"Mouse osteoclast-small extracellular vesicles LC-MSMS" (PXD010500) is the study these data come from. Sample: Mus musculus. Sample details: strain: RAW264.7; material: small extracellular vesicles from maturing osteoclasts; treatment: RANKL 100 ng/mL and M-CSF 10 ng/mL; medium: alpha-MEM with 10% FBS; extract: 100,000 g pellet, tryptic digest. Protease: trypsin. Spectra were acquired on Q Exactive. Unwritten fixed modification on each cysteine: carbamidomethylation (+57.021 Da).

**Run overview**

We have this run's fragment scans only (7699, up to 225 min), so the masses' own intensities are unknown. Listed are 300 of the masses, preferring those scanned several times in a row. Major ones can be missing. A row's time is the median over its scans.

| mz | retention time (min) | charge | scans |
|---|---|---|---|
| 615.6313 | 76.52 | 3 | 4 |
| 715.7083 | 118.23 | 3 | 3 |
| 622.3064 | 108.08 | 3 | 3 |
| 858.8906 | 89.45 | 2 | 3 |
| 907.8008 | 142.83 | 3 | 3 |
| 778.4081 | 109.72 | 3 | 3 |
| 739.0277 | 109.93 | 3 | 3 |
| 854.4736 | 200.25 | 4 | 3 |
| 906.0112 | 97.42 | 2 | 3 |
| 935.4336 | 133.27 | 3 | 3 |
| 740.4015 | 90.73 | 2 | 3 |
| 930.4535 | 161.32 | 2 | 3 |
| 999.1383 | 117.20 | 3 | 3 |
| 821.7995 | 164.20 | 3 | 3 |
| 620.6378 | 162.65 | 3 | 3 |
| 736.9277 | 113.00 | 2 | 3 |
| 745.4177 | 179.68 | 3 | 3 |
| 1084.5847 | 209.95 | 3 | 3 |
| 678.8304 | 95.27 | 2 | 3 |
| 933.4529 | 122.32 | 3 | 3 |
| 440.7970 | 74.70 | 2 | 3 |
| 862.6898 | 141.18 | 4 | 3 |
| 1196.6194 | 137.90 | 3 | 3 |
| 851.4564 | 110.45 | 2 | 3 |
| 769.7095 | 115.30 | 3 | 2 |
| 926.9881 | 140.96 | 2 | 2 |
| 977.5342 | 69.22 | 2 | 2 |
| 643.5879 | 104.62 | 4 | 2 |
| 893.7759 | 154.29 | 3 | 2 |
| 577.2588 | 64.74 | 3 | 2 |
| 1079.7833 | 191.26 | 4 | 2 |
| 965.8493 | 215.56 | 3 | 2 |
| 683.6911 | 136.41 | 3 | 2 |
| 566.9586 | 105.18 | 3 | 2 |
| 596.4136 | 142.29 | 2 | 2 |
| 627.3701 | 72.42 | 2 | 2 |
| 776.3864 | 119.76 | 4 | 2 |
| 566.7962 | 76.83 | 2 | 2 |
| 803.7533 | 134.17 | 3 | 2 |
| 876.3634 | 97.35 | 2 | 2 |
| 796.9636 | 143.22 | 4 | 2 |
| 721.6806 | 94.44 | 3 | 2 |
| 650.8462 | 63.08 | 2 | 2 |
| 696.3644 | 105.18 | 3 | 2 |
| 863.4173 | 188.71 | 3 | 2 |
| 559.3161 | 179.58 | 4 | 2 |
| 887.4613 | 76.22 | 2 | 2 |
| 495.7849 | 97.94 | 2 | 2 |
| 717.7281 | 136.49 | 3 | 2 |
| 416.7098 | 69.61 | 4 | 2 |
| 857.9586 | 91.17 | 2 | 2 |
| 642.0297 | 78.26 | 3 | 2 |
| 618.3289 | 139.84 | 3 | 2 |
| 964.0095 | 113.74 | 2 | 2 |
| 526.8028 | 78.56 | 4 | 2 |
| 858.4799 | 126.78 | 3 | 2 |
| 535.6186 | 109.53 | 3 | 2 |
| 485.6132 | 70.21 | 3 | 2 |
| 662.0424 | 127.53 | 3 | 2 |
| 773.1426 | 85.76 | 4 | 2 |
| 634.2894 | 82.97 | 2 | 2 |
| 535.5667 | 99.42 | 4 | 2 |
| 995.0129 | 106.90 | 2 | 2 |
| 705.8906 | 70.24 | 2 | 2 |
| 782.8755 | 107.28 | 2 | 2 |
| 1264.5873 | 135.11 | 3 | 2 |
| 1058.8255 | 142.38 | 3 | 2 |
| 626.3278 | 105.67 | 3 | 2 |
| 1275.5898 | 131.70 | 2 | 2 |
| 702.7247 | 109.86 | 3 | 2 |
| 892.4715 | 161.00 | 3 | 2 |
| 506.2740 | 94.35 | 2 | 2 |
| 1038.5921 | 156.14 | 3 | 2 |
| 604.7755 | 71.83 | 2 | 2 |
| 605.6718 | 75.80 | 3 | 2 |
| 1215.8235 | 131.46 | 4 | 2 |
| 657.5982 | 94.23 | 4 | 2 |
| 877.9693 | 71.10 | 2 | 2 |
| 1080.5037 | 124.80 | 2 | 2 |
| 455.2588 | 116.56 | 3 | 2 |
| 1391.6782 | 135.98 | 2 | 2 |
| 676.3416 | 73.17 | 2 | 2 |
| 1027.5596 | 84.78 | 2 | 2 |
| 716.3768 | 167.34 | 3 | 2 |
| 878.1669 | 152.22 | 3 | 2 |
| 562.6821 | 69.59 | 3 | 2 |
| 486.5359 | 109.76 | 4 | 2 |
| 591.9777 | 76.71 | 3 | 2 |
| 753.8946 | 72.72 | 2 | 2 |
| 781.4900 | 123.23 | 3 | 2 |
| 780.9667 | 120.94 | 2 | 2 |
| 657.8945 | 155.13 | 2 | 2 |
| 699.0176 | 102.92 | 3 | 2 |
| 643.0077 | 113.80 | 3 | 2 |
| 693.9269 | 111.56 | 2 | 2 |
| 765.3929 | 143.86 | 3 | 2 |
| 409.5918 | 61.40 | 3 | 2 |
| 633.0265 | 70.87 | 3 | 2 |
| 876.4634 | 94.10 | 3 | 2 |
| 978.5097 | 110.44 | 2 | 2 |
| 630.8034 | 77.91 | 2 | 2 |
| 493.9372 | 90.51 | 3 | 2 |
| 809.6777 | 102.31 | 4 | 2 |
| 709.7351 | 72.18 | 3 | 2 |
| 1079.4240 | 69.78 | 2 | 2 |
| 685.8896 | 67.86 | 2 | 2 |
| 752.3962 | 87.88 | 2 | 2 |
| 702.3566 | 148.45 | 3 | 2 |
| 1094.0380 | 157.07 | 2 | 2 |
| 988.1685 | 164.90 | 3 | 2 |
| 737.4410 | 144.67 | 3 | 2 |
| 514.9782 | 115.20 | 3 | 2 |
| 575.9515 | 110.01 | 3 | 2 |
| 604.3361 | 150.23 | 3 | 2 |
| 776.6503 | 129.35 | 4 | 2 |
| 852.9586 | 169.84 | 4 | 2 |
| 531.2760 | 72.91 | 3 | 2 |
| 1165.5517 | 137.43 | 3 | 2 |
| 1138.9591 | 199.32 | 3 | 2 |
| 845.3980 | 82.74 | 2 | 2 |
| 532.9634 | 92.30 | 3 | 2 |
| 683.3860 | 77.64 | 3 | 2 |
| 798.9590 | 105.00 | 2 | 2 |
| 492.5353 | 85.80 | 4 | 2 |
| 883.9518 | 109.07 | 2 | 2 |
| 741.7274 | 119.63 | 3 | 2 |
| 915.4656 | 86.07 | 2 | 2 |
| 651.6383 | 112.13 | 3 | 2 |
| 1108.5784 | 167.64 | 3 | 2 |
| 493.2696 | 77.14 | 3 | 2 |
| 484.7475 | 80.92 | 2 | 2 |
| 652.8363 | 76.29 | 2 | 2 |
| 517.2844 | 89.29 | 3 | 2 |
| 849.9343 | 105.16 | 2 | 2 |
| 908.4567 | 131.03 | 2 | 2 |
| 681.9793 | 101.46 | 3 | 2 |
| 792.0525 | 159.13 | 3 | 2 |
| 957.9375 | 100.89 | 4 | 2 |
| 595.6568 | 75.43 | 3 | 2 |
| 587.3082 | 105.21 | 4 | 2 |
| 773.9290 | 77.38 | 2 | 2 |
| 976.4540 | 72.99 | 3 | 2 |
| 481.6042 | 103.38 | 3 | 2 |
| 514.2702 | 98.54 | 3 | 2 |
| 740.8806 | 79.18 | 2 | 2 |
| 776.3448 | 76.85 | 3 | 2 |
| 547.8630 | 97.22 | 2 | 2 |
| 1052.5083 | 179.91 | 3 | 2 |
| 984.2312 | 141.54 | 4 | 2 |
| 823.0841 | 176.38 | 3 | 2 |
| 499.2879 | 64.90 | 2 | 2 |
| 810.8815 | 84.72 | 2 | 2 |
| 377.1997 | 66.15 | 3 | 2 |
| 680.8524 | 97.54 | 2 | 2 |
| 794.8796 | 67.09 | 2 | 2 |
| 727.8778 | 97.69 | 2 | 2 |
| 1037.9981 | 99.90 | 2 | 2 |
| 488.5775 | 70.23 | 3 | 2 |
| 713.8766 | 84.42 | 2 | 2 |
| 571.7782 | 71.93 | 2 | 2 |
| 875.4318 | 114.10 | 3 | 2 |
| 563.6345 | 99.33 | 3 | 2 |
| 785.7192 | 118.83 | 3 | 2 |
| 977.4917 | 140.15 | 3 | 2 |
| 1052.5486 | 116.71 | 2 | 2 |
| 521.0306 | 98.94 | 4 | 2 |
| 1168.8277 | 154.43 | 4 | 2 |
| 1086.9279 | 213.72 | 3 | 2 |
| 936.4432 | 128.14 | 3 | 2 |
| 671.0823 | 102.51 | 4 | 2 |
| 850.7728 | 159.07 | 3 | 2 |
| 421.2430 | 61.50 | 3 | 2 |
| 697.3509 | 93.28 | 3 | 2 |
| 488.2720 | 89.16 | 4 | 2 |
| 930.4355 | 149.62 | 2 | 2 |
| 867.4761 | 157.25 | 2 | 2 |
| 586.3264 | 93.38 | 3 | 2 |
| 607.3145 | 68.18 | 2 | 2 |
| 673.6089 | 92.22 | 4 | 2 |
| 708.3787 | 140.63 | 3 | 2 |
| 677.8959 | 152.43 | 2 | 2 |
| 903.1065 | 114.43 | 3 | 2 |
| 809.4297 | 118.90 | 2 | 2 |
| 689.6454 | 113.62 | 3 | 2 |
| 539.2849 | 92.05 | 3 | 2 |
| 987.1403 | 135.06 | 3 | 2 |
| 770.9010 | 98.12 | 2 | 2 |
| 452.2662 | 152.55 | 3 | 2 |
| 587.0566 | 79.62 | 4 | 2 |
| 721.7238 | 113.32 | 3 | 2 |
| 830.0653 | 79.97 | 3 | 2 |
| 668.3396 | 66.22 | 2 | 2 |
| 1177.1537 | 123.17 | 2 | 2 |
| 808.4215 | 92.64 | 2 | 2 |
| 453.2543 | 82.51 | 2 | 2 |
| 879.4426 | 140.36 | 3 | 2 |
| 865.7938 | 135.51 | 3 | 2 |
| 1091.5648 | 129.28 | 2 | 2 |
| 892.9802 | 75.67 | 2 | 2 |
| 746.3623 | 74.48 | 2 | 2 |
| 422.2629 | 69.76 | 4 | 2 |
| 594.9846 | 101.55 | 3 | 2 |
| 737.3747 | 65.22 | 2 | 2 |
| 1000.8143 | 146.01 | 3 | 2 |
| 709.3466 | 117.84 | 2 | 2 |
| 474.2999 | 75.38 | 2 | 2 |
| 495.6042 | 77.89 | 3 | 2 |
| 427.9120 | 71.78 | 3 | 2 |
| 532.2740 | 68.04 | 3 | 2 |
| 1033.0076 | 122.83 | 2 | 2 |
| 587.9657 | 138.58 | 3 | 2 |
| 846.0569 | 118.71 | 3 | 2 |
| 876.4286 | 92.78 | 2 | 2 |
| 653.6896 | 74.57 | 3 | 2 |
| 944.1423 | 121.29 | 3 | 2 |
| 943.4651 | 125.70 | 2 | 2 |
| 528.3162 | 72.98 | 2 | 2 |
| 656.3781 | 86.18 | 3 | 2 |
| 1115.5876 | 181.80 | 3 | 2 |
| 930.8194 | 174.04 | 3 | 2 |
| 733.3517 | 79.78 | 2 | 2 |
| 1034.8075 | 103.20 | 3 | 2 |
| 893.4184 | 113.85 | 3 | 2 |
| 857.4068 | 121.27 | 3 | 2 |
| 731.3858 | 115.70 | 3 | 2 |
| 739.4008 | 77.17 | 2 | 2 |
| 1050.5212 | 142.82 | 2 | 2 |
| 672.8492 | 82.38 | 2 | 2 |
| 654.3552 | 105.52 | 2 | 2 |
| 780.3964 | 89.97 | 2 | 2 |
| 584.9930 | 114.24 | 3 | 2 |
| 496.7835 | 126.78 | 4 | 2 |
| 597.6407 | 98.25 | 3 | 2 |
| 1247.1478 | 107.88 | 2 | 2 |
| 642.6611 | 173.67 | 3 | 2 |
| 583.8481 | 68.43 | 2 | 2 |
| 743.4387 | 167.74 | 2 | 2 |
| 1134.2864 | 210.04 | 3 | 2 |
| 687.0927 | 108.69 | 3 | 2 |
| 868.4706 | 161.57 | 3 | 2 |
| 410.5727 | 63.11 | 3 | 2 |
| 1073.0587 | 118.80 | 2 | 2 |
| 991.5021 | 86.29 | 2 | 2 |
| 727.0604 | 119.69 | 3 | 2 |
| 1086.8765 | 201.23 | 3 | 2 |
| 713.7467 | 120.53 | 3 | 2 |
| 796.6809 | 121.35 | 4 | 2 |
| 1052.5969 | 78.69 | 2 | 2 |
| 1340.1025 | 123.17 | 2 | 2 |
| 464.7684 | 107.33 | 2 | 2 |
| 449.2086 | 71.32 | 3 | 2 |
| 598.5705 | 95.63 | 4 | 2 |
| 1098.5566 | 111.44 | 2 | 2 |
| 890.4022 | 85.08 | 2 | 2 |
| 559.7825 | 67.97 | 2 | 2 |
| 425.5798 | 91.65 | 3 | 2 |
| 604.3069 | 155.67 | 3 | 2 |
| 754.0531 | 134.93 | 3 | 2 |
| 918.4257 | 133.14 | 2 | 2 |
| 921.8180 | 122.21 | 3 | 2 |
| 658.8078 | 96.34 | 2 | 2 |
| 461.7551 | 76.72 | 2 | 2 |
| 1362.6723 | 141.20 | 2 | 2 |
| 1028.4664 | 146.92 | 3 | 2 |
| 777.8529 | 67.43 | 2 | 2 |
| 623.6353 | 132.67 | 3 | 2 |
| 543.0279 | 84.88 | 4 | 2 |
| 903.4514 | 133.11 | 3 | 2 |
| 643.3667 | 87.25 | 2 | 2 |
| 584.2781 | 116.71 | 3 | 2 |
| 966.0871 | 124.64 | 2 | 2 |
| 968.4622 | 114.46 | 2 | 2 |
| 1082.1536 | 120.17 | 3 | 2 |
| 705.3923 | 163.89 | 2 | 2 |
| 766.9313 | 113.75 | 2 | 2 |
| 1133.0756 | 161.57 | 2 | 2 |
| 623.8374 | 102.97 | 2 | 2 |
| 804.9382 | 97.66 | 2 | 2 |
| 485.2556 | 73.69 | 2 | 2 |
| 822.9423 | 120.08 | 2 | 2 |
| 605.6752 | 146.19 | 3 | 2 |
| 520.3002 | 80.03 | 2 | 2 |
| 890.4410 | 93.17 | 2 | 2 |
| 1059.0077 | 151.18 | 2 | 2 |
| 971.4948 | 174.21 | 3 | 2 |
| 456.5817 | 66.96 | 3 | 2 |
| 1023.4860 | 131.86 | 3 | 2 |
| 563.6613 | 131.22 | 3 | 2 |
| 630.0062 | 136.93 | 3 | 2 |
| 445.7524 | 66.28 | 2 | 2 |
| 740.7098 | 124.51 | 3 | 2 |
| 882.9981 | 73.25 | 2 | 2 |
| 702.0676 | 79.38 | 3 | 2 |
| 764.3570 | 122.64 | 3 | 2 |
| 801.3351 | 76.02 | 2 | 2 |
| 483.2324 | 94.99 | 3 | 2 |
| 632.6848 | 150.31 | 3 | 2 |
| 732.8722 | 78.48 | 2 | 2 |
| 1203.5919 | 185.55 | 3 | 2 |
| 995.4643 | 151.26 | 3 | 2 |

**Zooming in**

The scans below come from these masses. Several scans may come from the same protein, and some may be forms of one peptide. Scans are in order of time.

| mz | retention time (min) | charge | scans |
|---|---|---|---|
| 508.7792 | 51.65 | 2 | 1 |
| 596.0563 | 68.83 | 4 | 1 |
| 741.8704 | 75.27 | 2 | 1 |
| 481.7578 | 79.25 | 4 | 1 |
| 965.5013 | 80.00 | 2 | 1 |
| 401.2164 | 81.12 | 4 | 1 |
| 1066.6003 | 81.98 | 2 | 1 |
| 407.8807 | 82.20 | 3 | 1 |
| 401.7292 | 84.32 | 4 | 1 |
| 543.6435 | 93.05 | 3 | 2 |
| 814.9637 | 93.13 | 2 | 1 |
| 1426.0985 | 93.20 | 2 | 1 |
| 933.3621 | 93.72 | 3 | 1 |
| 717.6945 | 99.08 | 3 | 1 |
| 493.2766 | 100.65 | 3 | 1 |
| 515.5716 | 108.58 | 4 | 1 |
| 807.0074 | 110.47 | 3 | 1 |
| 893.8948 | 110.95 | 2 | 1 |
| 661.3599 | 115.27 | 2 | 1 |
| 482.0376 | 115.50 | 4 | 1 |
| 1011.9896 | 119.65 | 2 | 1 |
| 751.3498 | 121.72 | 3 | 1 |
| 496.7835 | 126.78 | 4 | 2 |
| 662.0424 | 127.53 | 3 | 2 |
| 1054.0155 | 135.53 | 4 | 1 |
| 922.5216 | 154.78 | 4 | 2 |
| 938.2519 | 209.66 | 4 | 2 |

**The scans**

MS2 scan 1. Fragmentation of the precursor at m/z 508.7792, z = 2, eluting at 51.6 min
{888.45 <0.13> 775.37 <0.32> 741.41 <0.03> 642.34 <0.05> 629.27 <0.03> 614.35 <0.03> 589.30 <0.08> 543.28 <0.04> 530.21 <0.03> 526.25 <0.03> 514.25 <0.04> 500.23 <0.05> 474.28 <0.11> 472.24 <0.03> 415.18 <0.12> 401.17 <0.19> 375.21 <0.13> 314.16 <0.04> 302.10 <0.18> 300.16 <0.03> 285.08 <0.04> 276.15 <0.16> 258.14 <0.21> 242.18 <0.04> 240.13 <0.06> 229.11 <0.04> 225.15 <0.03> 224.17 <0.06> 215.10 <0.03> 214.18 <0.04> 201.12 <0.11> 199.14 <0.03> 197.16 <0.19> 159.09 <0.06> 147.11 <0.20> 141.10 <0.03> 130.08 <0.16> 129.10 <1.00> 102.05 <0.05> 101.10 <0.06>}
First choice: NSIIDLWR - very low, 25%
Protein: Gene model 597, (NCBI) (Spata31e5, B9EKN1), if the peptide is right
Ion assignments: 474.28 (y3); 589.30 (y4); 543.28 (b5); 526.25 (b5-NH3)

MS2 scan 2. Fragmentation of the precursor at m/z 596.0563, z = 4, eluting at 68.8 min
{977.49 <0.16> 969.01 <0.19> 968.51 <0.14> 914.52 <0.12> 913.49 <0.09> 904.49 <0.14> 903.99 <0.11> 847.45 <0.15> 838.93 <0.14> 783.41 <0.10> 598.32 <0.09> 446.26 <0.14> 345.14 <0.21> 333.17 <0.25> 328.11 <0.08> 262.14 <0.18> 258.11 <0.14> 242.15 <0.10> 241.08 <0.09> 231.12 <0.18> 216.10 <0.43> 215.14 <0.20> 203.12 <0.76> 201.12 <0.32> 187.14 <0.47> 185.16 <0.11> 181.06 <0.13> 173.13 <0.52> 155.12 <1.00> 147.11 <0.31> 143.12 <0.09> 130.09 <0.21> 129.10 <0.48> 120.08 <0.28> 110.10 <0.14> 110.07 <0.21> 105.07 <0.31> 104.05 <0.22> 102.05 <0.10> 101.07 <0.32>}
First choice: VMSQEIQEQLHKQQEVIADK - high, 99%
Protein: Cytoplasmic dynein 1 heavy chain 1 (Dync1h1, Q9JHU4)
Ion assignments: 147.11 (y1); 262.14 (y2); 333.17 (y3); 446.26 (y4); 598.32 (y10²⁺); 783.41 (y13²⁺); 847.45 (y14²⁺); 903.99 (y15²⁺); 968.51 (y16²⁺); 231.12 (b2); 129.10 (y1-H2O); 130.09 (y1-NH3); 838.93 (y14-NH3²⁺); 203.12 (a2); 345.14 (internal-SQE); 101.07 (imm(Q)); 102.05 (imm(E)); 104.05 (imm(M)); 110.07 (imm(H)); 904.49 (y15²⁺ isotope); 969.01 (y16²⁺ isotope)

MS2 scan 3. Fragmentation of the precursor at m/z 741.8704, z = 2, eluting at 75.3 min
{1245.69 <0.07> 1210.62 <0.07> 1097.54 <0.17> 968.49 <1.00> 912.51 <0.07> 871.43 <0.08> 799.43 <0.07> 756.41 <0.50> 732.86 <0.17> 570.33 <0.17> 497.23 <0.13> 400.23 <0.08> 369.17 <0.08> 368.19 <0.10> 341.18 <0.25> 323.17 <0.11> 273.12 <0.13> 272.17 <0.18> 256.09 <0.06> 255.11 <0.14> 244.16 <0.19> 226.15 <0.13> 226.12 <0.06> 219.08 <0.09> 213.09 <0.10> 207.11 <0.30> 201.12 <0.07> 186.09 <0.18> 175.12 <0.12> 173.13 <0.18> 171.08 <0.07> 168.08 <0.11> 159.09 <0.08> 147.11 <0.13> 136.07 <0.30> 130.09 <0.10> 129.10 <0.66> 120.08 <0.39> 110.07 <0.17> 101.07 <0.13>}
First choice: QGSLEPDWGLQPR - high, 99%
Protein: Transmembrane protein C16orf54 homolog (Q8C708)
Ion assignments: 175.12 (y1); 272.17 (y2); 400.23 (y3); 570.33 (y5); 756.41 (y6); 871.43 (y7); 968.49 (y8); 1097.54 (y9); 1210.62 (y10); 186.09 (b2); 273.12 (b3); 168.08 (b2-H2O); 255.11 (b3-H2O); 256.09 (b3-NH3); 368.19 (b4-H2O); 369.17 (b4-NH3); 497.23 (b5-H2O); 101.07 (a1); 732.86 (precursor-H2O²⁺); 173.13 (internal-SL-CO); 201.12 (internal-SL); 213.09 (internal-PD); 226.12 (internal-QP); 159.09 (imm(W))

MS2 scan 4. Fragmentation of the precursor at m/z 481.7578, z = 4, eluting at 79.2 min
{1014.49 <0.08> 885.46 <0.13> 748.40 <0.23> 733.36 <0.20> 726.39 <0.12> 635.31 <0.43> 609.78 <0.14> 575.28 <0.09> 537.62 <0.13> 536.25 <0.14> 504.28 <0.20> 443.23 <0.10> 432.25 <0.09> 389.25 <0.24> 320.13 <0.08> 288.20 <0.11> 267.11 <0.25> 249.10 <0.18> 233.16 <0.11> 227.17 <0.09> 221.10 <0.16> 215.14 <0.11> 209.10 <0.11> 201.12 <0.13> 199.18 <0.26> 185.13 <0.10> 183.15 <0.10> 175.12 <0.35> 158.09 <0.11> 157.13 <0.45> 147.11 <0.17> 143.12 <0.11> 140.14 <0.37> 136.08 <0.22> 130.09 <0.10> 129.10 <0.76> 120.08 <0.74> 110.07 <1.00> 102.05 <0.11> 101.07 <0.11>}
First choice: ALEHAFKLEHIMDLTR - high, 99%
Protein: Cytoplasmic dynein 1 heavy chain 1 (Dync1h1, Q9JHU4)
Ion assignments: 175.12 (y1); 389.25 (y3); 635.31 (y5); 748.40 (y6); 885.46 (y7); 443.23 (y7²⁺); 1014.49 (y8); 537.62 (y13³⁺); 185.13 (b2); 158.09 (y1-NH3); 157.13 (a2); 209.10 (internal-HA); 215.14 (internal-LT); 249.10 (internal-EH-H2O); 267.11 (internal-EH); 102.05 (imm(E)); 110.07 (imm(H)); 120.08 (imm(F))

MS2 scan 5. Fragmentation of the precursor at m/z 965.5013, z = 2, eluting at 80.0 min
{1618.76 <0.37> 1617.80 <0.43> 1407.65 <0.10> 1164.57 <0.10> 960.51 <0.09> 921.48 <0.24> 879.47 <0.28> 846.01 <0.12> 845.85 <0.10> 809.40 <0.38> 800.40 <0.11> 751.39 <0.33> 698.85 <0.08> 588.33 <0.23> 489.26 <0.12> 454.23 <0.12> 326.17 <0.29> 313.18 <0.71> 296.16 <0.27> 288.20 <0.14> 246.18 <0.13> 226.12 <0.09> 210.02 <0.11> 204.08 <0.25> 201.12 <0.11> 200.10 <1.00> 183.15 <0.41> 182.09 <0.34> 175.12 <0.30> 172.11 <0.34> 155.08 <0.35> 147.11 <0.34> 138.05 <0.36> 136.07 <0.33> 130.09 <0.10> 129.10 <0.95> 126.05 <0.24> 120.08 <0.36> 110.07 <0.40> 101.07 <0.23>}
First choice: QAIPLDQNEGIYVQDVK - high, 99%
Protein: Major vault protein (Mvp, Q9EQK5)
Ion assignments: 147.11 (y1); 246.18 (y2); 489.26 (y4); 588.33 (y5); 751.39 (y6); 921.48 (y8); 1164.57 (y10); 1407.65 (y12); 1617.80 (y14); 809.40 (y14²⁺); 200.10 (b2); 313.18 (b3); 129.10 (y1-H2O); 130.09 (y1-NH3); 800.40 (y14-H2O²⁺); 182.09 (b2-H2O); 296.16 (b3-NH3); 101.07 (a1); 172.11 (a2); 326.17 (internal-PLD); 454.23 (internal-PLDQ); 136.07 (imm(Y))

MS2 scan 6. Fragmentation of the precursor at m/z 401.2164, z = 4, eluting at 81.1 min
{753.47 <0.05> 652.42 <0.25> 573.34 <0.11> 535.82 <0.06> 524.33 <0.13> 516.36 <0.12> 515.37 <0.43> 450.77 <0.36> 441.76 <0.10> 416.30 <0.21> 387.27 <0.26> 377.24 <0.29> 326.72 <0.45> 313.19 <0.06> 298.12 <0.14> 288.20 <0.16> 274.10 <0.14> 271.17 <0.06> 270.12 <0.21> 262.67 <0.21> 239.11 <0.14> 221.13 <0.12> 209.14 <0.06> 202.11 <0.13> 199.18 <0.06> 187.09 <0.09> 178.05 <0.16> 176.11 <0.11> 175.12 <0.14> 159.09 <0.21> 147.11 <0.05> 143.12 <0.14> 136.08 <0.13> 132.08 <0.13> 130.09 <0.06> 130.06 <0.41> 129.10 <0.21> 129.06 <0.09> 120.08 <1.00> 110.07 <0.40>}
First choice: EWTDGLFTHVLRK - high, 99%
Protein: Cytoplasmic dynein 1 heavy chain 1 (Dync1h1, Q9JHU4)
Ion assignments: 147.11 (y1); 416.30 (y3); 515.37 (y4); 652.42 (y5); 326.72 (y5²⁺); 753.47 (y6); 377.24 (y6²⁺); 450.77 (y7²⁺); 535.82 (y9²⁺); 129.10 (y1-H2O); 130.09 (y1-NH3); 441.76 (y7-H2O²⁺); 298.12 (b2-H2O); 239.11 (internal-TH); 274.10 (internal-TDG); 110.07 (imm(H)); 120.08 (imm(F)); 159.09 (imm(W))

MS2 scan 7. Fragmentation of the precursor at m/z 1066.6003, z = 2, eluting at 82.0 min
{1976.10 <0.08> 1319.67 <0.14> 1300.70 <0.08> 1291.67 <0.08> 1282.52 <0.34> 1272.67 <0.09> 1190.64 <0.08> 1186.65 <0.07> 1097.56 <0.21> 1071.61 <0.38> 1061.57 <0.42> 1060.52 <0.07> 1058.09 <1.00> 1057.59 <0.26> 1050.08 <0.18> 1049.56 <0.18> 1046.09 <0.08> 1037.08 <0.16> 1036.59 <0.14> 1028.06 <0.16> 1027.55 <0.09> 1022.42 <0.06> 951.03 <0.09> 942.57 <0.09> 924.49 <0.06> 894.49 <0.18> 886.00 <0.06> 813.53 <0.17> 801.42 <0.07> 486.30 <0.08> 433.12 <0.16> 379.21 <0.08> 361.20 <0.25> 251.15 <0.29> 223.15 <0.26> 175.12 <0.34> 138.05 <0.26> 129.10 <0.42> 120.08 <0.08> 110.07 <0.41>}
First choice: HLQLAIRNDEELNKLLGR - high, 99%
Protein: Histone H2A type 1-B (H2ac4, C0HKE1) (or a close relative)
Ion assignments: 175.12 (y1); 813.53 (y7); 942.57 (y8); 1071.61 (y9); 1186.65 (y10); 1300.70 (y11); 251.15 (b2); 379.21 (b3); 1061.57 (b9); 1190.64 (b10); 1319.67 (b11); 894.49 (b15²⁺); 951.03 (b16²⁺); 361.20 (b3-H2O); 223.15 (a2); 1291.67 (a11); 1057.59 (precursor-H2O²⁺); 1058.09 (precursor-NH3²⁺); 110.07 (imm(H))

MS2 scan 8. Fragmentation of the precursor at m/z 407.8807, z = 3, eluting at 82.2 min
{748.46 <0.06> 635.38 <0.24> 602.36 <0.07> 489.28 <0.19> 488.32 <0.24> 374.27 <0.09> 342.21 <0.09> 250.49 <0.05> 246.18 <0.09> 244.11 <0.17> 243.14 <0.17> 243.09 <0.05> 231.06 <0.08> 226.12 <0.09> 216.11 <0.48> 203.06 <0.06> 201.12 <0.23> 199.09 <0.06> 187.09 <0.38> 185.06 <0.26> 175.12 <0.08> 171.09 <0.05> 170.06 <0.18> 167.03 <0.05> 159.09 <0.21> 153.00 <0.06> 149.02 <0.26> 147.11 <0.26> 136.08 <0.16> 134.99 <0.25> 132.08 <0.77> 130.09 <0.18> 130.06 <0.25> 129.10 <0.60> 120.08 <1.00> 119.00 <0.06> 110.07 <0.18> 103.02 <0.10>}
First choice: GWDDLFNKVK - high, 99%
Protein: Cytoplasmic dynein 1 heavy chain 1 (Dync1h1, Q9JHU4)
Ion assignments: 147.11 (y1); 246.18 (y2); 374.27 (y3); 488.32 (y4); 635.38 (y5); 748.46 (y6); 244.11 (b2); 129.10 (y1-H2O); 130.09 (y1-NH3); 216.11 (a2); 342.21 (internal-NKV); 489.28 (internal-FNKV); 120.08 (imm(F)); 159.09 (imm(W))

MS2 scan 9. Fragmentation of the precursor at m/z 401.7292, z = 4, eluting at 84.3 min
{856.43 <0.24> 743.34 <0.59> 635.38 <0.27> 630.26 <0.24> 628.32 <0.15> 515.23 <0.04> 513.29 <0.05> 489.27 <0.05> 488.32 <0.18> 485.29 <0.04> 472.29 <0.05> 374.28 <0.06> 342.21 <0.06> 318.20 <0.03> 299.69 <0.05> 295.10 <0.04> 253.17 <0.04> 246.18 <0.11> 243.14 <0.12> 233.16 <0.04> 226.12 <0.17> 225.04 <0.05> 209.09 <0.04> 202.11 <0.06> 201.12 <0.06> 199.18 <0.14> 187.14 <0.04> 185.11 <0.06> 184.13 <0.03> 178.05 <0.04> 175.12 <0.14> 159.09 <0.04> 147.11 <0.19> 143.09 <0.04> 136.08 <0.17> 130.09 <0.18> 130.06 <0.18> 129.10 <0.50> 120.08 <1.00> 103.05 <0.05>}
Against scan 8, the neutral mass is about 382.27 Da heavier. Recurring here: scan 8's y1, y2, y3, y4 and y5.
First choice: LIRGWDDLFNKVK - high, 99%
Protein: Cytoplasmic dynein 1 heavy chain 1 (Dync1h1, Q9JHU4)
Ion assignments: 147.11 (y1); 246.18 (y2); 374.28 (y3); 488.32 (y4); 635.38 (y5); 318.20 (y5²⁺); 856.43 (b7); 129.10 (y1-H2O); 130.09 (y1-NH3); 199.18 (a2); 243.14 (internal-NK); 342.21 (internal-NKV); 513.29 (internal-IRGW); 120.08 (imm(F)); 159.09 (imm(W))

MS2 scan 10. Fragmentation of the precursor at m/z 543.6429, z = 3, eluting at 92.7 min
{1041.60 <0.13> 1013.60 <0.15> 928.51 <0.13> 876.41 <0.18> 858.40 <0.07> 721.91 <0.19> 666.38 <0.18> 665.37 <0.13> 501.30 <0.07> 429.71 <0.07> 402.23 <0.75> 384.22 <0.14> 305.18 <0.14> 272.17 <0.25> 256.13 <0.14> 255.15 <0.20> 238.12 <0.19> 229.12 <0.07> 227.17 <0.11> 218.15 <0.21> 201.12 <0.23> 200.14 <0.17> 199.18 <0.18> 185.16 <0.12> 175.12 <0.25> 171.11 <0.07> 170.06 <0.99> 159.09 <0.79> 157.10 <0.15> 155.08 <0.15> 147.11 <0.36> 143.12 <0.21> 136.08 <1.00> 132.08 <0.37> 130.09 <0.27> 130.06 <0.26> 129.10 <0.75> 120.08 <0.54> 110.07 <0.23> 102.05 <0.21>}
First choice: WLIRGPLEYVPSAK - high, 99%
Protein: Major vault protein (Mvp, Q9EQK5)
Ion assignments: 147.11 (y1); 218.15 (y2); 305.18 (y3); 402.23 (y4); 501.30 (y5); 665.37 (y12²⁺); 721.91 (y13²⁺); 129.10 (y1-H2O); 130.09 (y1-NH3); 201.12 (y2-NH3); 384.22 (y4-H2O); 272.17 (a2); 155.08 (internal-GP); 199.18 (internal-LI-CO); 227.17 (internal-LI); 238.12 (internal-PSA-H2O); 256.13 (internal-PSA); 102.05 (imm(E)); 136.08 (imm(Y)); 159.09 (imm(W))

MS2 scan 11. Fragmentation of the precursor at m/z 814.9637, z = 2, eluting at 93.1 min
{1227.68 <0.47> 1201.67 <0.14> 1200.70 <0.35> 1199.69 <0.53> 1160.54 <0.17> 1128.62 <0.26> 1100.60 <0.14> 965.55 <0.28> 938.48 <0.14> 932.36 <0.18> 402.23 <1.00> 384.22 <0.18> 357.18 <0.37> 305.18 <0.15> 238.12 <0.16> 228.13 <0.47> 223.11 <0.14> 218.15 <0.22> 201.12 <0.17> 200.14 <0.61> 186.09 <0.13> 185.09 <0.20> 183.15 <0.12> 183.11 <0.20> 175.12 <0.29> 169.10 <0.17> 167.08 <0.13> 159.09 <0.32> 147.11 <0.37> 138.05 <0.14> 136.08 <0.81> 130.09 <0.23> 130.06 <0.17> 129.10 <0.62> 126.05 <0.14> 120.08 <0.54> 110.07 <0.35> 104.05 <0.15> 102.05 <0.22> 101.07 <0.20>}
The same neutral mass as scan 10, in a different charge state and at about the same time. Recurring here: that scan's y1, y2, y3 and y4.
First choice: WLIRGPLEYVPSAK - fairly high, 90%
Protein: Major vault protein (Mvp, Q9EQK5)
Ion assignments: 147.11 (y1); 218.15 (y2); 305.18 (y3); 402.23 (y4); 965.55 (b8); 1128.62 (b9); 1227.68 (b10); 129.10 (y1-H2O); 130.09 (y1-NH3); 200.14 (y2-H2O); 201.12 (y2-NH3); 384.22 (y4-H2O); 1199.69 (a10); 102.05 (imm(E)); 136.08 (imm(Y)); 159.09 (imm(W))

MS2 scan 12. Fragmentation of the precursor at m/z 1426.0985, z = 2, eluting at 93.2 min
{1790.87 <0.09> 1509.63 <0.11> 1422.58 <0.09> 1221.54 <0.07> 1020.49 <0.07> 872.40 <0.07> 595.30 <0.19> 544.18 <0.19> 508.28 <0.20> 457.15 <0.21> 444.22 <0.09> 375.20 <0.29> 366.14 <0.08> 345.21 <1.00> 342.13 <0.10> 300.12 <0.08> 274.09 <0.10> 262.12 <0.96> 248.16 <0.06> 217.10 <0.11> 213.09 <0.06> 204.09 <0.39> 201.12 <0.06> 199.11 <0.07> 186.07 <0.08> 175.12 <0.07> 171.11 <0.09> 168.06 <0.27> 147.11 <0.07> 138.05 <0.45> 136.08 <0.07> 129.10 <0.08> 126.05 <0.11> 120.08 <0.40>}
First choice: FNISPDEDSSSYSSNSDFNYSYPTK - fairly high, 90%
Protein: Sodium-coupled neutral amino acid symporter 2 (Slc38a2, Q8CFE6)
Ion assignments: 147.11 (y1); 248.16 (y2); 345.21 (y3); 508.28 (y4); 595.30 (y5); 872.40 (y7); 1221.54 (y10); 1509.63 (y13); 262.12 (b2); 375.20 (b3); 129.10 (y1-H2O); 444.22 (b4-H2O); 171.11 (internal-PT-CO); 199.11 (internal-PT); 201.12 (internal-IS); 213.09 (internal-PD); 300.12 (internal-SPD); 342.13 (internal-PDE); 457.15 (internal-PDED); 544.18 (internal-PDEDS); 120.08 (imm(F)); 136.08 (imm(Y))

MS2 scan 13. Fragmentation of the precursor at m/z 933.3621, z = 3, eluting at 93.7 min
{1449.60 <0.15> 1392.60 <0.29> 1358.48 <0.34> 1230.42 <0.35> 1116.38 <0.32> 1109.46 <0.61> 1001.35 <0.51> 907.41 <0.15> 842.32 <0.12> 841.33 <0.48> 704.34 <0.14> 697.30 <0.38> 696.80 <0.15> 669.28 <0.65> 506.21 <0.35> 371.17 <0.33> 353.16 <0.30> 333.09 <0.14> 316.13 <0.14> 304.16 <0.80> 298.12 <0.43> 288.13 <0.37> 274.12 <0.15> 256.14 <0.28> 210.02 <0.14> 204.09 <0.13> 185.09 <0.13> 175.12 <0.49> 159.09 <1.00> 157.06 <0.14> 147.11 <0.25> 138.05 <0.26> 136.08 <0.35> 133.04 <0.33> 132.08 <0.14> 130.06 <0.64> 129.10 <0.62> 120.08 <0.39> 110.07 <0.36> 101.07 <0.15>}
First choice: TSLCYAPSWVCDGANDCGDYSDER - fairly high, 90%
Protein: Prolow-density lipoprotein receptor-related protein 1 (Lrp1, Q91ZX7)
Ion assignments: 175.12 (y1); 304.16 (y2); 506.21 (y4); 669.28 (y5); 841.33 (y7); 1001.35 (y8); 1116.38 (y9); 1230.42 (y10); 1358.48 (y12); 185.09 (internal-PS); 274.12 (internal-LC); 333.09 (internal-CDG); 353.16 (internal-PSW-H2O); 371.17 (internal-PSW); 133.04 (imm(C(cam))); 136.08 (imm(Y)); 159.09 (imm(W))

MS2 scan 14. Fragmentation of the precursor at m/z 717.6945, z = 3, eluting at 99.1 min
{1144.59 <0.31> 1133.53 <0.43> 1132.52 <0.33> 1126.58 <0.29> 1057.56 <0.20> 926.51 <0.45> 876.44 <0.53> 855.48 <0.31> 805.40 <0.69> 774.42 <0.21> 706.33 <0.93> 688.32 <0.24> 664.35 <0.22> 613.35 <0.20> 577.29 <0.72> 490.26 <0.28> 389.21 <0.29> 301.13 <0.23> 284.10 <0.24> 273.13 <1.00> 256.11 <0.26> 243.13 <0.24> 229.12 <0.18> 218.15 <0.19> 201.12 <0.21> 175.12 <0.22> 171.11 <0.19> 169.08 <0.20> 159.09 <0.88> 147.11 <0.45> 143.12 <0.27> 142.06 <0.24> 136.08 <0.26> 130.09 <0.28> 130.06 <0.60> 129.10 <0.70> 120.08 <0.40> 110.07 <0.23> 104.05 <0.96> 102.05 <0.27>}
First choice: KELLELEAMSMAVESTGNAK - high, 99%
Protein: Major vault protein (Mvp, Q9EQK5)
Ion assignments: 147.11 (y1); 218.15 (y2); 389.21 (y4); 490.26 (y5); 577.29 (y6); 706.33 (y7); 805.40 (y8); 876.44 (y9); 613.35 (b5); 855.48 (b7); 926.51 (b8); 1057.56 (b9); 1144.59 (b10); 129.10 (y1-H2O); 130.09 (y1-NH3); 201.12 (y2-NH3); 688.32 (y7-H2O); 1126.58 (b10-H2O); 143.12 (internal-AV-CO); 171.11 (internal-AV); 229.12 (internal-VE); 243.13 (internal-EL); 102.05 (imm(E)); 104.05 (imm(M))

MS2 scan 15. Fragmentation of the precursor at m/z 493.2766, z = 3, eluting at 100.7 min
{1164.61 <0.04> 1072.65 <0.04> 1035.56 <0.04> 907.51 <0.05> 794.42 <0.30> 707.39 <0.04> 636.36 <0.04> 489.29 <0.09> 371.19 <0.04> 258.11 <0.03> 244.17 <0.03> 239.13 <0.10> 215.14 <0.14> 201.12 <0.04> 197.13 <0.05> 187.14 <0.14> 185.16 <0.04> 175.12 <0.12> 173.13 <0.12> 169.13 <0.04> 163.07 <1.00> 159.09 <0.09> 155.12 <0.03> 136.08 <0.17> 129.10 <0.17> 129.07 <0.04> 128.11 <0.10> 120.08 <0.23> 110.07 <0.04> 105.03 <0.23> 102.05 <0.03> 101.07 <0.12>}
First choice: VTLEQISAFWKR - high, 99%
Protein: Transmembrane protein C16orf54 homolog (Q8C708)
Ion assignments: 175.12 (y1); 489.29 (y3); 636.36 (y4); 707.39 (y5); 794.42 (y6); 907.51 (y7); 1035.56 (y8); 1164.61 (y9); 201.12 (b2); 173.13 (a2); 371.19 (internal-LEQ); 101.07 (imm(Q)); 102.05 (imm(E)); 120.08 (imm(F)); 159.09 (imm(W))

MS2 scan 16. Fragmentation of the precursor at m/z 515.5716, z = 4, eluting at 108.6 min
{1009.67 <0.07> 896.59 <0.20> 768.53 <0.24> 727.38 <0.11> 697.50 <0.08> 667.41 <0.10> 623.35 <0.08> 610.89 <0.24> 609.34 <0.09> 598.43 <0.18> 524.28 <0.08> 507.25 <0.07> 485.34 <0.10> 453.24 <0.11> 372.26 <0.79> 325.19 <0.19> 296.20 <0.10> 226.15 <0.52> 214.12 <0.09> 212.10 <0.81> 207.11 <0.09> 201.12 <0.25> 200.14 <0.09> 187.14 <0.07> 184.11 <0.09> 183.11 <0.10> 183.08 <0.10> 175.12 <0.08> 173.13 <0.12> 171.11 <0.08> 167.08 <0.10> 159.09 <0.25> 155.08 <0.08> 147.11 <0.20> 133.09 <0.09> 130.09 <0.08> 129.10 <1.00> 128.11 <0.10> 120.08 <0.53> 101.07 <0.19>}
First choice: VTIAQGGVLPNIQAVLLPKK - high, 99%
Protein: Histone H2A type 1-B (H2ac4, C0HKE1) (or a close relative)
Ion assignments: 147.11 (y1); 372.26 (y3); 485.34 (y4); 598.43 (y5); 697.50 (y6); 768.53 (y7); 896.59 (y8); 1009.67 (y9); 610.89 (y11²⁺); 201.12 (b2); 129.10 (y1-H2O); 130.09 (y1-NH3); 183.11 (b2-H2O); 296.20 (b3-H2O); 609.34 (b7-H2O); 173.13 (a2); 214.12 (internal-GGV); 325.19 (internal-LPN); 453.24 (internal-PNIQ); 623.35 (internal-PNIQAV); 101.07 (imm(Q))

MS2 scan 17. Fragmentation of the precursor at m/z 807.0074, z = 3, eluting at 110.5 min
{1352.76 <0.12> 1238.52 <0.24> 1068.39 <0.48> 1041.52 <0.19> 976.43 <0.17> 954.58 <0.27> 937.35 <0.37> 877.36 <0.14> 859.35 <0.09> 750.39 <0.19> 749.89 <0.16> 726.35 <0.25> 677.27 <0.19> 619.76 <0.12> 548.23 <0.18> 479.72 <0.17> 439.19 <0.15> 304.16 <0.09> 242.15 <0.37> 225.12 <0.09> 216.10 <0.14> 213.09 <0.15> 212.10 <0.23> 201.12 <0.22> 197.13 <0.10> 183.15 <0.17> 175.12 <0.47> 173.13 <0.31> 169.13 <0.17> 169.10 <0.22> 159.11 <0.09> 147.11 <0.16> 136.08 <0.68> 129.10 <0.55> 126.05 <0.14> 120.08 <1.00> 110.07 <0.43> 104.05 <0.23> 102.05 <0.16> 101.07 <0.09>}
First choice: CTDKGVESVFDIMEMEDEER - fairly high, 90%
Protein: U5 small nuclear ribonucleoprotein 200 kDa helicase (Snrnp200, Q6P4T2)
Ion assignments: 175.12 (y1); 304.16 (y2); 548.23 (y4); 677.27 (y5); 937.35 (y7); 1068.39 (y8); 877.36 (b8); 439.19 (b8²⁺); 976.43 (b9); 1238.52 (b11); 619.76 (b11²⁺); 859.35 (b8-H2O); 479.72 (b9-H2O²⁺); 102.05 (imm(E)); 104.05 (imm(M)); 120.08 (imm(F))

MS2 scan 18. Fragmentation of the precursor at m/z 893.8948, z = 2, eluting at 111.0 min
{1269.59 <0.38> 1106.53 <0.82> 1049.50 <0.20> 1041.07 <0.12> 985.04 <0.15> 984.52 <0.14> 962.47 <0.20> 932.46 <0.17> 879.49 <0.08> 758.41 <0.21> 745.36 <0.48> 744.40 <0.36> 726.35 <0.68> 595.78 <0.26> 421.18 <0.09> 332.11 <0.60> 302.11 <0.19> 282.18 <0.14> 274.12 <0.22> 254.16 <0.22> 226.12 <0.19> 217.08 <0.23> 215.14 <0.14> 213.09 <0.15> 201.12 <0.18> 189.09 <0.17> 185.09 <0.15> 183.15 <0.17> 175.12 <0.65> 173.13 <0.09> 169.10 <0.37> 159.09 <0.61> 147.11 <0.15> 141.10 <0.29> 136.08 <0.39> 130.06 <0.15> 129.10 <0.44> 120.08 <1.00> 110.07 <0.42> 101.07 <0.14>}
First choice: SEDWYGSSMPLLMDR - high, 99%
Protein: Transmembrane protein C16orf54 homolog (Q8C708)
Ion assignments: 175.12 (y1); 421.18 (y3); 744.40 (y6); 962.47 (y8); 1049.50 (y9); 1106.53 (y10); 1269.59 (y11); 217.08 (b2); 332.11 (b3); 189.09 (a2); 136.08 (imm(Y)); 159.09 (imm(W))

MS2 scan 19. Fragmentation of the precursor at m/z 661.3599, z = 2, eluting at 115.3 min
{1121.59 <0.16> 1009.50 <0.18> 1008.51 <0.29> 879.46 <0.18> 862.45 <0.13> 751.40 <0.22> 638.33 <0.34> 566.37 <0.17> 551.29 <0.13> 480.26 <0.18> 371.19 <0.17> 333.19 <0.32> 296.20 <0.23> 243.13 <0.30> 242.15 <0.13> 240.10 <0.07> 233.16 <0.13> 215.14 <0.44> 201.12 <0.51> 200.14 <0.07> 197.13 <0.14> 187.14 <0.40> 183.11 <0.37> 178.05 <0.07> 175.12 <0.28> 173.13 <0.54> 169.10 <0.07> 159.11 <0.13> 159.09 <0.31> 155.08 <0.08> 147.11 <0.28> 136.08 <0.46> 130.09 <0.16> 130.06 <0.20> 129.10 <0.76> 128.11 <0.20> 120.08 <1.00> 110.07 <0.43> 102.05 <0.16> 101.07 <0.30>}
Against scan 15, this peptide measures about 156.10 Da lighter. Recurring here: scan 15's b2. Shifted by that mass: scan 15's y3 to 333.19 (y2 here), y4 to 480.26 (y3 here), y5 to 551.29 (y4 here), y6 to 638.33 (y5 here), y7 to 751.40 (y6 here).
First choice: VTLEQISAFWK - high, 99%
Protein: Transmembrane protein C16orf54 homolog (Q8C708)
Ion assignments: 147.11 (y1); 333.19 (y2); 480.26 (y3); 551.29 (y4); 638.33 (y5); 751.40 (y6); 879.46 (y7); 1008.51 (y8); 1121.59 (y9); 201.12 (b2); 129.10 (y1-H2O); 130.09 (y1-NH3); 862.45 (y7-NH3); 183.11 (b2-H2O); 296.20 (b3-H2O); 173.13 (a2); 187.14 (internal-TL-CO); 197.13 (internal-TL-H2O); 215.14 (internal-TL); 242.15 (internal-QI); 243.13 (internal-LE); 371.19 (internal-LEQ); 101.07 (imm(Q)); 102.05 (imm(E)); 120.08 (imm(F)); 159.09 (imm(W))

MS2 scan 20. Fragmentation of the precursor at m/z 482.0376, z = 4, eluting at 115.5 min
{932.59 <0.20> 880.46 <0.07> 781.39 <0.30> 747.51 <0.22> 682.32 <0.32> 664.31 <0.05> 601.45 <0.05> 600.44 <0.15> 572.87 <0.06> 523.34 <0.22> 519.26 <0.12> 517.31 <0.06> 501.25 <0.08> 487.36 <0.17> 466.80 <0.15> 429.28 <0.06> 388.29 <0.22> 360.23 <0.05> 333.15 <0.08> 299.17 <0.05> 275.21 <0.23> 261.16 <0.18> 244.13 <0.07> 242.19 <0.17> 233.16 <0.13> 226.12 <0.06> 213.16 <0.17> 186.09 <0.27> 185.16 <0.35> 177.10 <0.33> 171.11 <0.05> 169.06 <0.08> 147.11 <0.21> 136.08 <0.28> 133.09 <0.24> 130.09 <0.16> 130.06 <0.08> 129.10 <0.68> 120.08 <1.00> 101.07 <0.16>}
First choice: GFDKAYVVLGQFLVLKK - high, 99%
Protein: Barrier-to-autointegration factor (Banf1, O54962)
Ion assignments: 147.11 (y1); 275.21 (y2); 388.29 (y3); 487.36 (y4); 600.44 (y5); 747.51 (y6); 932.59 (y8); 466.80 (y8²⁺); 523.34 (y9²⁺); 572.87 (y10²⁺); 519.26 (b5); 682.32 (b6); 781.39 (b7); 880.46 (b8); 129.10 (y1-H2O); 130.09 (y1-NH3); 501.25 (b5-H2O); 664.31 (b6-H2O); 333.15 (b6-NH3²⁺); 177.10 (a2); 171.11 (internal-LG); 185.16 (internal-VL-CO); 186.09 (internal-GQ); 213.16 (internal-VL); 233.16 (internal-FL-CO); 242.19 (internal-LK); 244.13 (internal-DK); 261.16 (internal-FL); 299.17 (internal-LGQ); 360.23 (internal-FLV); 101.07 (imm(Q)); 120.08 (imm(F)); 136.08 (imm(Y))

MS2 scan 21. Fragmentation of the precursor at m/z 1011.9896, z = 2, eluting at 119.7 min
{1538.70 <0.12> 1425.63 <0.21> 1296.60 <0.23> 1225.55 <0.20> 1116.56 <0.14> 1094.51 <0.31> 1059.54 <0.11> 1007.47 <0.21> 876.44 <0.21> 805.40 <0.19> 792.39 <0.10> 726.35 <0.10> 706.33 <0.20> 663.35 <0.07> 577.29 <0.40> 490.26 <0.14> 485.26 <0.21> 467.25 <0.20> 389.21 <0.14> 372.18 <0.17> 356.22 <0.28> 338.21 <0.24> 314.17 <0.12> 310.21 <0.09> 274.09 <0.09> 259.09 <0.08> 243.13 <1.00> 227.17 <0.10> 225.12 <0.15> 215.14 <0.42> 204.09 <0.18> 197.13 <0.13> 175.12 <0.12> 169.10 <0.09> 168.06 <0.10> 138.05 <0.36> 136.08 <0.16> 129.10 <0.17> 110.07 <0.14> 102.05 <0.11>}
Compared with scan 14, this peptide measures about 128.10 Da lighter. Recurring here: scan 14's y4, y5, y6, y7, y8 and y9. Shifted by that mass: scan 14's b5 to 485.26 (b4 here).
First choice: ELLELEAMSMAVESTGNAK - high, 99%
Protein: Major vault protein (Mvp, Q9EQK5)
Ion assignments: 389.21 (y4); 490.26 (y5); 577.29 (y6); 706.33 (y7); 805.40 (y8); 876.44 (y9); 1007.47 (y10); 1094.51 (y11); 1225.55 (y12); 1296.60 (y13); 1425.63 (y14); 1538.70 (y15); 243.13 (b2); 356.22 (b3); 485.26 (b4); 129.10 (y1-H2O); 225.12 (b2-H2O); 338.21 (b3-H2O); 467.25 (b4-H2O); 102.05 (a1); 215.14 (a2); 227.17 (internal-LL); 314.17 (internal-LEA); 372.18 (internal-ELE)

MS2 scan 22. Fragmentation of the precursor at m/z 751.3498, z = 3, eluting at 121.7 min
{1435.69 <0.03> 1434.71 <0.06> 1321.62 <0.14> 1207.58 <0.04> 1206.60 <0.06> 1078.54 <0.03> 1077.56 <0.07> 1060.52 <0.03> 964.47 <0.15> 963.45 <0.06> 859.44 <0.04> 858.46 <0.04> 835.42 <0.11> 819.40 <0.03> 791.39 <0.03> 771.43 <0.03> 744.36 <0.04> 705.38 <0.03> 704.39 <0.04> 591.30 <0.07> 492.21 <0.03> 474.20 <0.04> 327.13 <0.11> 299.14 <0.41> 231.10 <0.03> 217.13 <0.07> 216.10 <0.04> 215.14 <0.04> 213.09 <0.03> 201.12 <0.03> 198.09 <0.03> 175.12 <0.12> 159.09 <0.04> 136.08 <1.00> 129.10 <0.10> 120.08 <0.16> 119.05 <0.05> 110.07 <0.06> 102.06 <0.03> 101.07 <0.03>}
First choice: YYGGTEFIDELEMLCQKR - high, 99%
Protein: Serine hydroxymethyltransferase, cytosolic (Shmt1, P50431)
Ion assignments: 175.12 (y1); 591.30 (y4); 704.39 (y5); 835.42 (y6); 964.47 (y7); 1077.56 (y8); 1206.60 (y9); 1321.62 (y10); 1434.71 (y11); 791.39 (y12²⁺); 963.45 (y16²⁺); 327.13 (b2); 1060.52 (y8-NH3); 299.14 (a2); 198.09 (internal-GGT-H2O); 213.09 (internal-TE-H2O); 216.10 (internal-GGT); 231.10 (internal-TE); 101.07 (imm(Q)); 102.06 (imm(E)); 120.08 (imm(F)); 136.08 (imm(Y))

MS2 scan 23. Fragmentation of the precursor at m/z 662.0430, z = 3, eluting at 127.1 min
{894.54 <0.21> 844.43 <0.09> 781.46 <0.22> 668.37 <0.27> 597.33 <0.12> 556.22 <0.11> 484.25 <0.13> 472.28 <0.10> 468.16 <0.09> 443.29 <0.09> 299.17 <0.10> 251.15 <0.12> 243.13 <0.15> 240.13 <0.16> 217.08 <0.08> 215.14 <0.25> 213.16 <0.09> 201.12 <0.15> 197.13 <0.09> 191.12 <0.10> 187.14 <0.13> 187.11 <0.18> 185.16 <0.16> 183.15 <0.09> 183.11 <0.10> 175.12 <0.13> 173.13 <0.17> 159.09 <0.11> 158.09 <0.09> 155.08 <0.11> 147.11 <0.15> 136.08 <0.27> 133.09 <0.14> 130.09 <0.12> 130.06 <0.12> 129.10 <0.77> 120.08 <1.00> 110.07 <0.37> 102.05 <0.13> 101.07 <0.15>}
First choice: EKDVSLTAFVLIALHEAK - fairly high, 90%
Protein: Complement C3 (C3, Q2UVX4, Bos taurus), a common contaminant
Ion assignments: 147.11 (y1); 484.25 (y4); 597.33 (y5); 299.17 (y5²⁺); 668.37 (y6); 781.46 (y7); 894.54 (y8); 844.43 (b8); 129.10 (y1-H2O); 130.09 (y1-NH3); 201.12 (y2-NH3); 240.13 (b2-H2O); 102.05 (a1); 185.16 (internal-VL-CO); 187.11 (internal-VS); 187.14 (internal-LT-CO); 197.13 (internal-LT-H2O); 213.16 (internal-VL); 215.14 (internal-LT); 251.15 (internal-LH); 110.07 (imm(H)); 120.08 (imm(F))

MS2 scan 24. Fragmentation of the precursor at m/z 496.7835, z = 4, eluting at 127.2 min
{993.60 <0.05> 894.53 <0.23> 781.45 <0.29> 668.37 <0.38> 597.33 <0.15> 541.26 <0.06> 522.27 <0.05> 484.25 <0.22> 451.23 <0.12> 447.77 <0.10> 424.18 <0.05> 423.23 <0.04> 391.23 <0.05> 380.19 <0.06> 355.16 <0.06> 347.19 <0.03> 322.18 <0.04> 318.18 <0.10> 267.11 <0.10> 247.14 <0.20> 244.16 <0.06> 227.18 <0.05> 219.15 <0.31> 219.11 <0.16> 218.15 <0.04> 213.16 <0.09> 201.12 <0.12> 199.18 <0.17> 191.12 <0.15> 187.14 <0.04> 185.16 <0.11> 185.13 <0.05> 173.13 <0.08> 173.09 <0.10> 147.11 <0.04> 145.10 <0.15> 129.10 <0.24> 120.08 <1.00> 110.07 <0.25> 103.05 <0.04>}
The same neutral mass as scan 23, at another charge and at about the same time. Recurring here: that scan's y1, y4, y5, y6, y7 and y8.
First choice: EKDVSLTAFVLIALHEAK - high, 99%
Protein: Complement C3 (C3, Q2UVX4, Bos taurus), a common contaminant
Ion assignments: 147.11 (y1); 218.15 (y2); 347.19 (y3); 484.25 (y4); 597.33 (y5); 668.37 (y6); 781.45 (y7); 391.23 (y7²⁺); 894.53 (y8); 447.77 (y8²⁺); 993.60 (y9); 129.10 (y1-H2O); 201.12 (y2-NH3); 355.16 (b3-H2O); 541.26 (b5-H2O); 145.10 (internal-TA-CO); 173.09 (internal-TA); 185.13 (internal-IA); 185.16 (internal-VL-CO); 191.12 (internal-AF-CO); 199.18 (internal-LI-CO); 213.16 (internal-VL); 219.11 (internal-AF); 219.15 (internal-FV-CO); 227.18 (internal-LI); 247.14 (internal-FV); 267.11 (internal-HE); 318.18 (internal-AFV); 322.18 (internal-ALH); 380.19 (internal-LHE); 451.23 (internal-ALHE); 110.07 (imm(H)); 120.08 (imm(F))

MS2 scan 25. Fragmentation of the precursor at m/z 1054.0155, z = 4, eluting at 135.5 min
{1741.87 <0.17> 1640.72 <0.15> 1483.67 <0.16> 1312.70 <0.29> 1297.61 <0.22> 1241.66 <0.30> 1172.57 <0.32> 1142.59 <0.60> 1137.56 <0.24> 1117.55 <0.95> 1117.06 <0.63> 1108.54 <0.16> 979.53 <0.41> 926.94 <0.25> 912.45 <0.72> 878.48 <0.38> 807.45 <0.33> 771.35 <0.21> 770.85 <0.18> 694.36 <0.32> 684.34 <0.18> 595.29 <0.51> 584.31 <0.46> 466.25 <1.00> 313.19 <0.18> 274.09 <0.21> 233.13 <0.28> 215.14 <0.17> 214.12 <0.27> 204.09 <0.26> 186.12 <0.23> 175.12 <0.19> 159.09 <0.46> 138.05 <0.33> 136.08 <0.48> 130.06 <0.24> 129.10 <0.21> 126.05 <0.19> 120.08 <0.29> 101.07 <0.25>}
First choice: ALQAYHLDPQCWGVNVQPYSGSPANFAVYTALVEPHGR - high, 99%
Protein: Serine hydroxymethyltransferase, cytosolic (Shmt1, P50431)
Ion assignments: 175.12 (y1); 466.25 (y4); 595.29 (y5); 694.36 (y6); 807.45 (y7); 878.48 (y8); 979.53 (y9); 1142.59 (y10); 1241.66 (y11); 1312.70 (y12); 1117.06 (y21²⁺); 313.19 (b3); 684.34 (b6); 912.45 (b8); 1137.56 (b10); 1297.61 (b11); 1483.67 (b12); 770.85 (b13²⁺); 926.94 (b16²⁺); 1108.54 (y21-NH3²⁺); 1172.57 (y22-NH3²⁺); 186.12 (internal-VN-CO); 214.12 (internal-VN); 101.07 (imm(Q)); 120.08 (imm(F)); 136.08 (imm(Y)); 159.09 (imm(W)); 771.35 (b13²⁺ isotope); 1117.55 (y21²⁺ isotope)

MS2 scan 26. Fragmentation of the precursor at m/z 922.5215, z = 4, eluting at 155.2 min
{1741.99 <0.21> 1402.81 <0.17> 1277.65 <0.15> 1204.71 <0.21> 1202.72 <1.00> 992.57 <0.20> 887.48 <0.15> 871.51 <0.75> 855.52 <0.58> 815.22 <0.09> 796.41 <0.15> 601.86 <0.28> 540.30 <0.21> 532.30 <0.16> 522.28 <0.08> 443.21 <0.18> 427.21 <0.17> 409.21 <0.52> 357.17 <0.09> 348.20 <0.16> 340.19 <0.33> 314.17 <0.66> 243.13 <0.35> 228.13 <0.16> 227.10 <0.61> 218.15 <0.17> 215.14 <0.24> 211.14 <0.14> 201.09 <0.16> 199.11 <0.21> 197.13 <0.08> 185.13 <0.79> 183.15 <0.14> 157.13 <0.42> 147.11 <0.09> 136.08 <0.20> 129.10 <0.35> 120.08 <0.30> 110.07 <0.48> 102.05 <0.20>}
First choice: IAELEMGLLHLQQNIEIPEISLPIHPIITNVAK - fairly high, 90%
Protein: Cytoplasmic dynein 1 heavy chain 1 (Dync1h1, Q9JHU4)
Ion assignments: 147.11 (y1); 218.15 (y2); 532.30 (y5); 855.52 (y8); 992.57 (y9); 1202.72 (y11); 601.86 (y11²⁺); 1402.81 (y13); 1741.99 (y16); 871.51 (y16²⁺); 185.13 (b2); 314.17 (b3); 129.10 (y1-H2O); 157.13 (a2); 183.15 (internal-IP-CO); 197.13 (internal-IT-H2O); 199.11 (internal-PE-CO); 201.09 (internal-AE); 211.14 (internal-IP); 215.14 (internal-IT); 227.10 (internal-PE); 228.13 (internal-NI); 243.13 (internal-EL); 340.19 (internal-EIP); 348.20 (internal-PIH); 357.17 (internal-NIE); 427.21 (internal-PEIS); 443.21 (internal-AELE); 540.30 (internal-PEISL); 102.05 (imm(E)); 110.07 (imm(H))

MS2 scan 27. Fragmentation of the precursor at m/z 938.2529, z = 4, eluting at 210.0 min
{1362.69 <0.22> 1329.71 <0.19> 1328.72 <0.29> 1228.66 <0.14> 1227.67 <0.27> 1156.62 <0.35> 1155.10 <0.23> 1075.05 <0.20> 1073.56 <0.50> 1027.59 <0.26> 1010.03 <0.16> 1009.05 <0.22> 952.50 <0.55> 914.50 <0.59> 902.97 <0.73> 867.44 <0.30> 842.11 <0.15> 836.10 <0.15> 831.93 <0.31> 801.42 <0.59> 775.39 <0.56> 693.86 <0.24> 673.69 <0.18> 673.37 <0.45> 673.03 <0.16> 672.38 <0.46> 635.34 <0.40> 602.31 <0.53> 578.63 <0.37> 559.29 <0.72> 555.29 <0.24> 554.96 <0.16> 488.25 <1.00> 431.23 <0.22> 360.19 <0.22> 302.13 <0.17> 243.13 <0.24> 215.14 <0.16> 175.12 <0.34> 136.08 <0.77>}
First choice: KGNYSERVGAGAPVYLAAVLEYLTAEILELAGNAAR - high, 99%
Protein: Histone H2A type 1-B (H2ac4, C0HKE1) (or a close relative)
Ion assignments: 175.12 (y1); 431.23 (y4); 488.25 (y5); 559.29 (y6); 672.38 (y7); 801.42 (y8); 914.50 (y9); 1027.59 (y10); 1156.62 (y11); 1227.67 (y12); 1328.72 (y13); 693.86 (b14²⁺); 775.39 (b15²⁺); 831.93 (b16²⁺); 554.96 (b16³⁺); 867.44 (b17²⁺); 578.63 (b17³⁺); 902.97 (b18²⁺); 602.31 (b18³⁺); 952.50 (b19²⁺); 635.34 (b19³⁺); 1009.05 (b20²⁺); 673.03 (b20³⁺); 1073.56 (b21²⁺); 1155.10 (b22²⁺); 215.14 (internal-LT); 243.13 (internal-LE); 302.13 (internal-TAE); 360.19 (internal-PVY); 136.08 (imm(Y)); 555.29 (b16³⁺ isotope)

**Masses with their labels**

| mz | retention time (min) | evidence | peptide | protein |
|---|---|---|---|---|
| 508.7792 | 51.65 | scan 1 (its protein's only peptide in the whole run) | NSIIDLWR (only a guess) | Spata31e5, if the peptide is right (rests on one peptide) |
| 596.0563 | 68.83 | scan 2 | VMSQEIQEQLHKQQEVIADK | Dync1h1 |
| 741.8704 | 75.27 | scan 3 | QGSLEPDWGLQPR | Transmembrane protein C16orf54 homolog (Q8C708) |
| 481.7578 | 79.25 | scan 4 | ALEHAFKLEHIMDLTR | Dync1h1 |
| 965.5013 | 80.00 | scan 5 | QAIPLDQNEGIYVQDVK | Mvp |
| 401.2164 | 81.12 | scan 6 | EWTDGLFTHVLRK | Dync1h1 |
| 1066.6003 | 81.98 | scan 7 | HLQLAIRNDEELNKLLGR | H2ac4 (or a close relative) |
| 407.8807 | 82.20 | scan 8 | GWDDLFNKVK | Dync1h1 |
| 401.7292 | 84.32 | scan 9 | LIRGWDDLFNKVK | Dync1h1 |
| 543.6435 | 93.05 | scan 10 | WLIRGPLEYVPSAK | Mvp |
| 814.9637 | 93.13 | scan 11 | WLIRGPLEYVPSAK | Mvp |
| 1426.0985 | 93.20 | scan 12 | FNISPDEDSSSYSSNSDFNYSYPTK | Slc38a2 |
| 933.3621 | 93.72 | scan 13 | TSLCYAPSWVCDGANDCGDYSDER | Lrp1 |
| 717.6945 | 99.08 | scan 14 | KELLELEAMSMAVESTGNAK | Mvp |
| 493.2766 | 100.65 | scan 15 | VTLEQISAFWKR | Transmembrane protein C16orf54 homolog (Q8C708) |
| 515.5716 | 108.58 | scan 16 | VTIAQGGVLPNIQAVLLPKK | H2ac4 (or a close relative) |
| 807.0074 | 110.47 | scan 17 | CTDKGVESVFDIMEMEDEER | Snrnp200 |
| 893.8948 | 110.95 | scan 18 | SEDWYGSSMPLLMDR | Transmembrane protein C16orf54 homolog (Q8C708) |
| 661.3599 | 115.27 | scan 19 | VTLEQISAFWK | Transmembrane protein C16orf54 homolog (Q8C708) |
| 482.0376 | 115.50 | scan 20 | GFDKAYVVLGQFLVLKK | Banf1 |
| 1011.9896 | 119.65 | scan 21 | ELLELEAMSMAVESTGNAK | Mvp |
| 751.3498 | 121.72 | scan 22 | YYGGTEFIDELEMLCQKR | Shmt1 |
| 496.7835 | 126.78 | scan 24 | EKDVSLTAFVLIALHEAK | C3 of Bos taurus, a contaminant |
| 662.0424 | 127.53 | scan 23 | EKDVSLTAFVLIALHEAK | C3 of Bos taurus, a contaminant |
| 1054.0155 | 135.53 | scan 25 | ALQAYHLDPQCWGVNVQPYSGSPANFAVYTALVEPHGR | Shmt1 |
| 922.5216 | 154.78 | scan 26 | IAELEMGLLHLQQNIEIPEISLPIHPIITNVAK | Dync1h1 |
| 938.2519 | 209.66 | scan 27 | KGNYSERVGAGAPVYLAAVLEYLTAEILELAGNAAR | H2ac4 (or a close relative) |

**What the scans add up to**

- Scans 2, 4, 6, 8, 9 and 26: 6 peptides of Cytoplasmic dynein 1 heavy chain 1 (Dync1h1, Q9JHU4). These scans cover residues 184-216, 1484-1496, 2272-2284, 2434-2449 and 3253-3272 of its 4644 residues.
- Scans 3, 15, 18 and 19: 4 peptides of Transmembrane protein C16orf54 homolog (Q8C708). These scans cover residues 93-107 and 193-217 of its 225 residues.
- Scans 5, 10, 11, 14 and 21: 4 peptides of Major vault protein (Mvp, Q9EQK5). These scans cover residues 357-370, 378-394 and 704-723 of its 861 residues.
- Scans 7, 16 and 27: 3 peptides of Histone H2A type 1-B (H2ac4, C0HKE1). These scans cover residues 37-72 and 83-120 of its 130 residues. Each could also come from a close relative.
- Scans 22 and 25: 2 peptides of Serine hydroxymethyltransferase, cytosolic (Shmt1, P50431). These scans cover residues 76-131 of its 478 residues.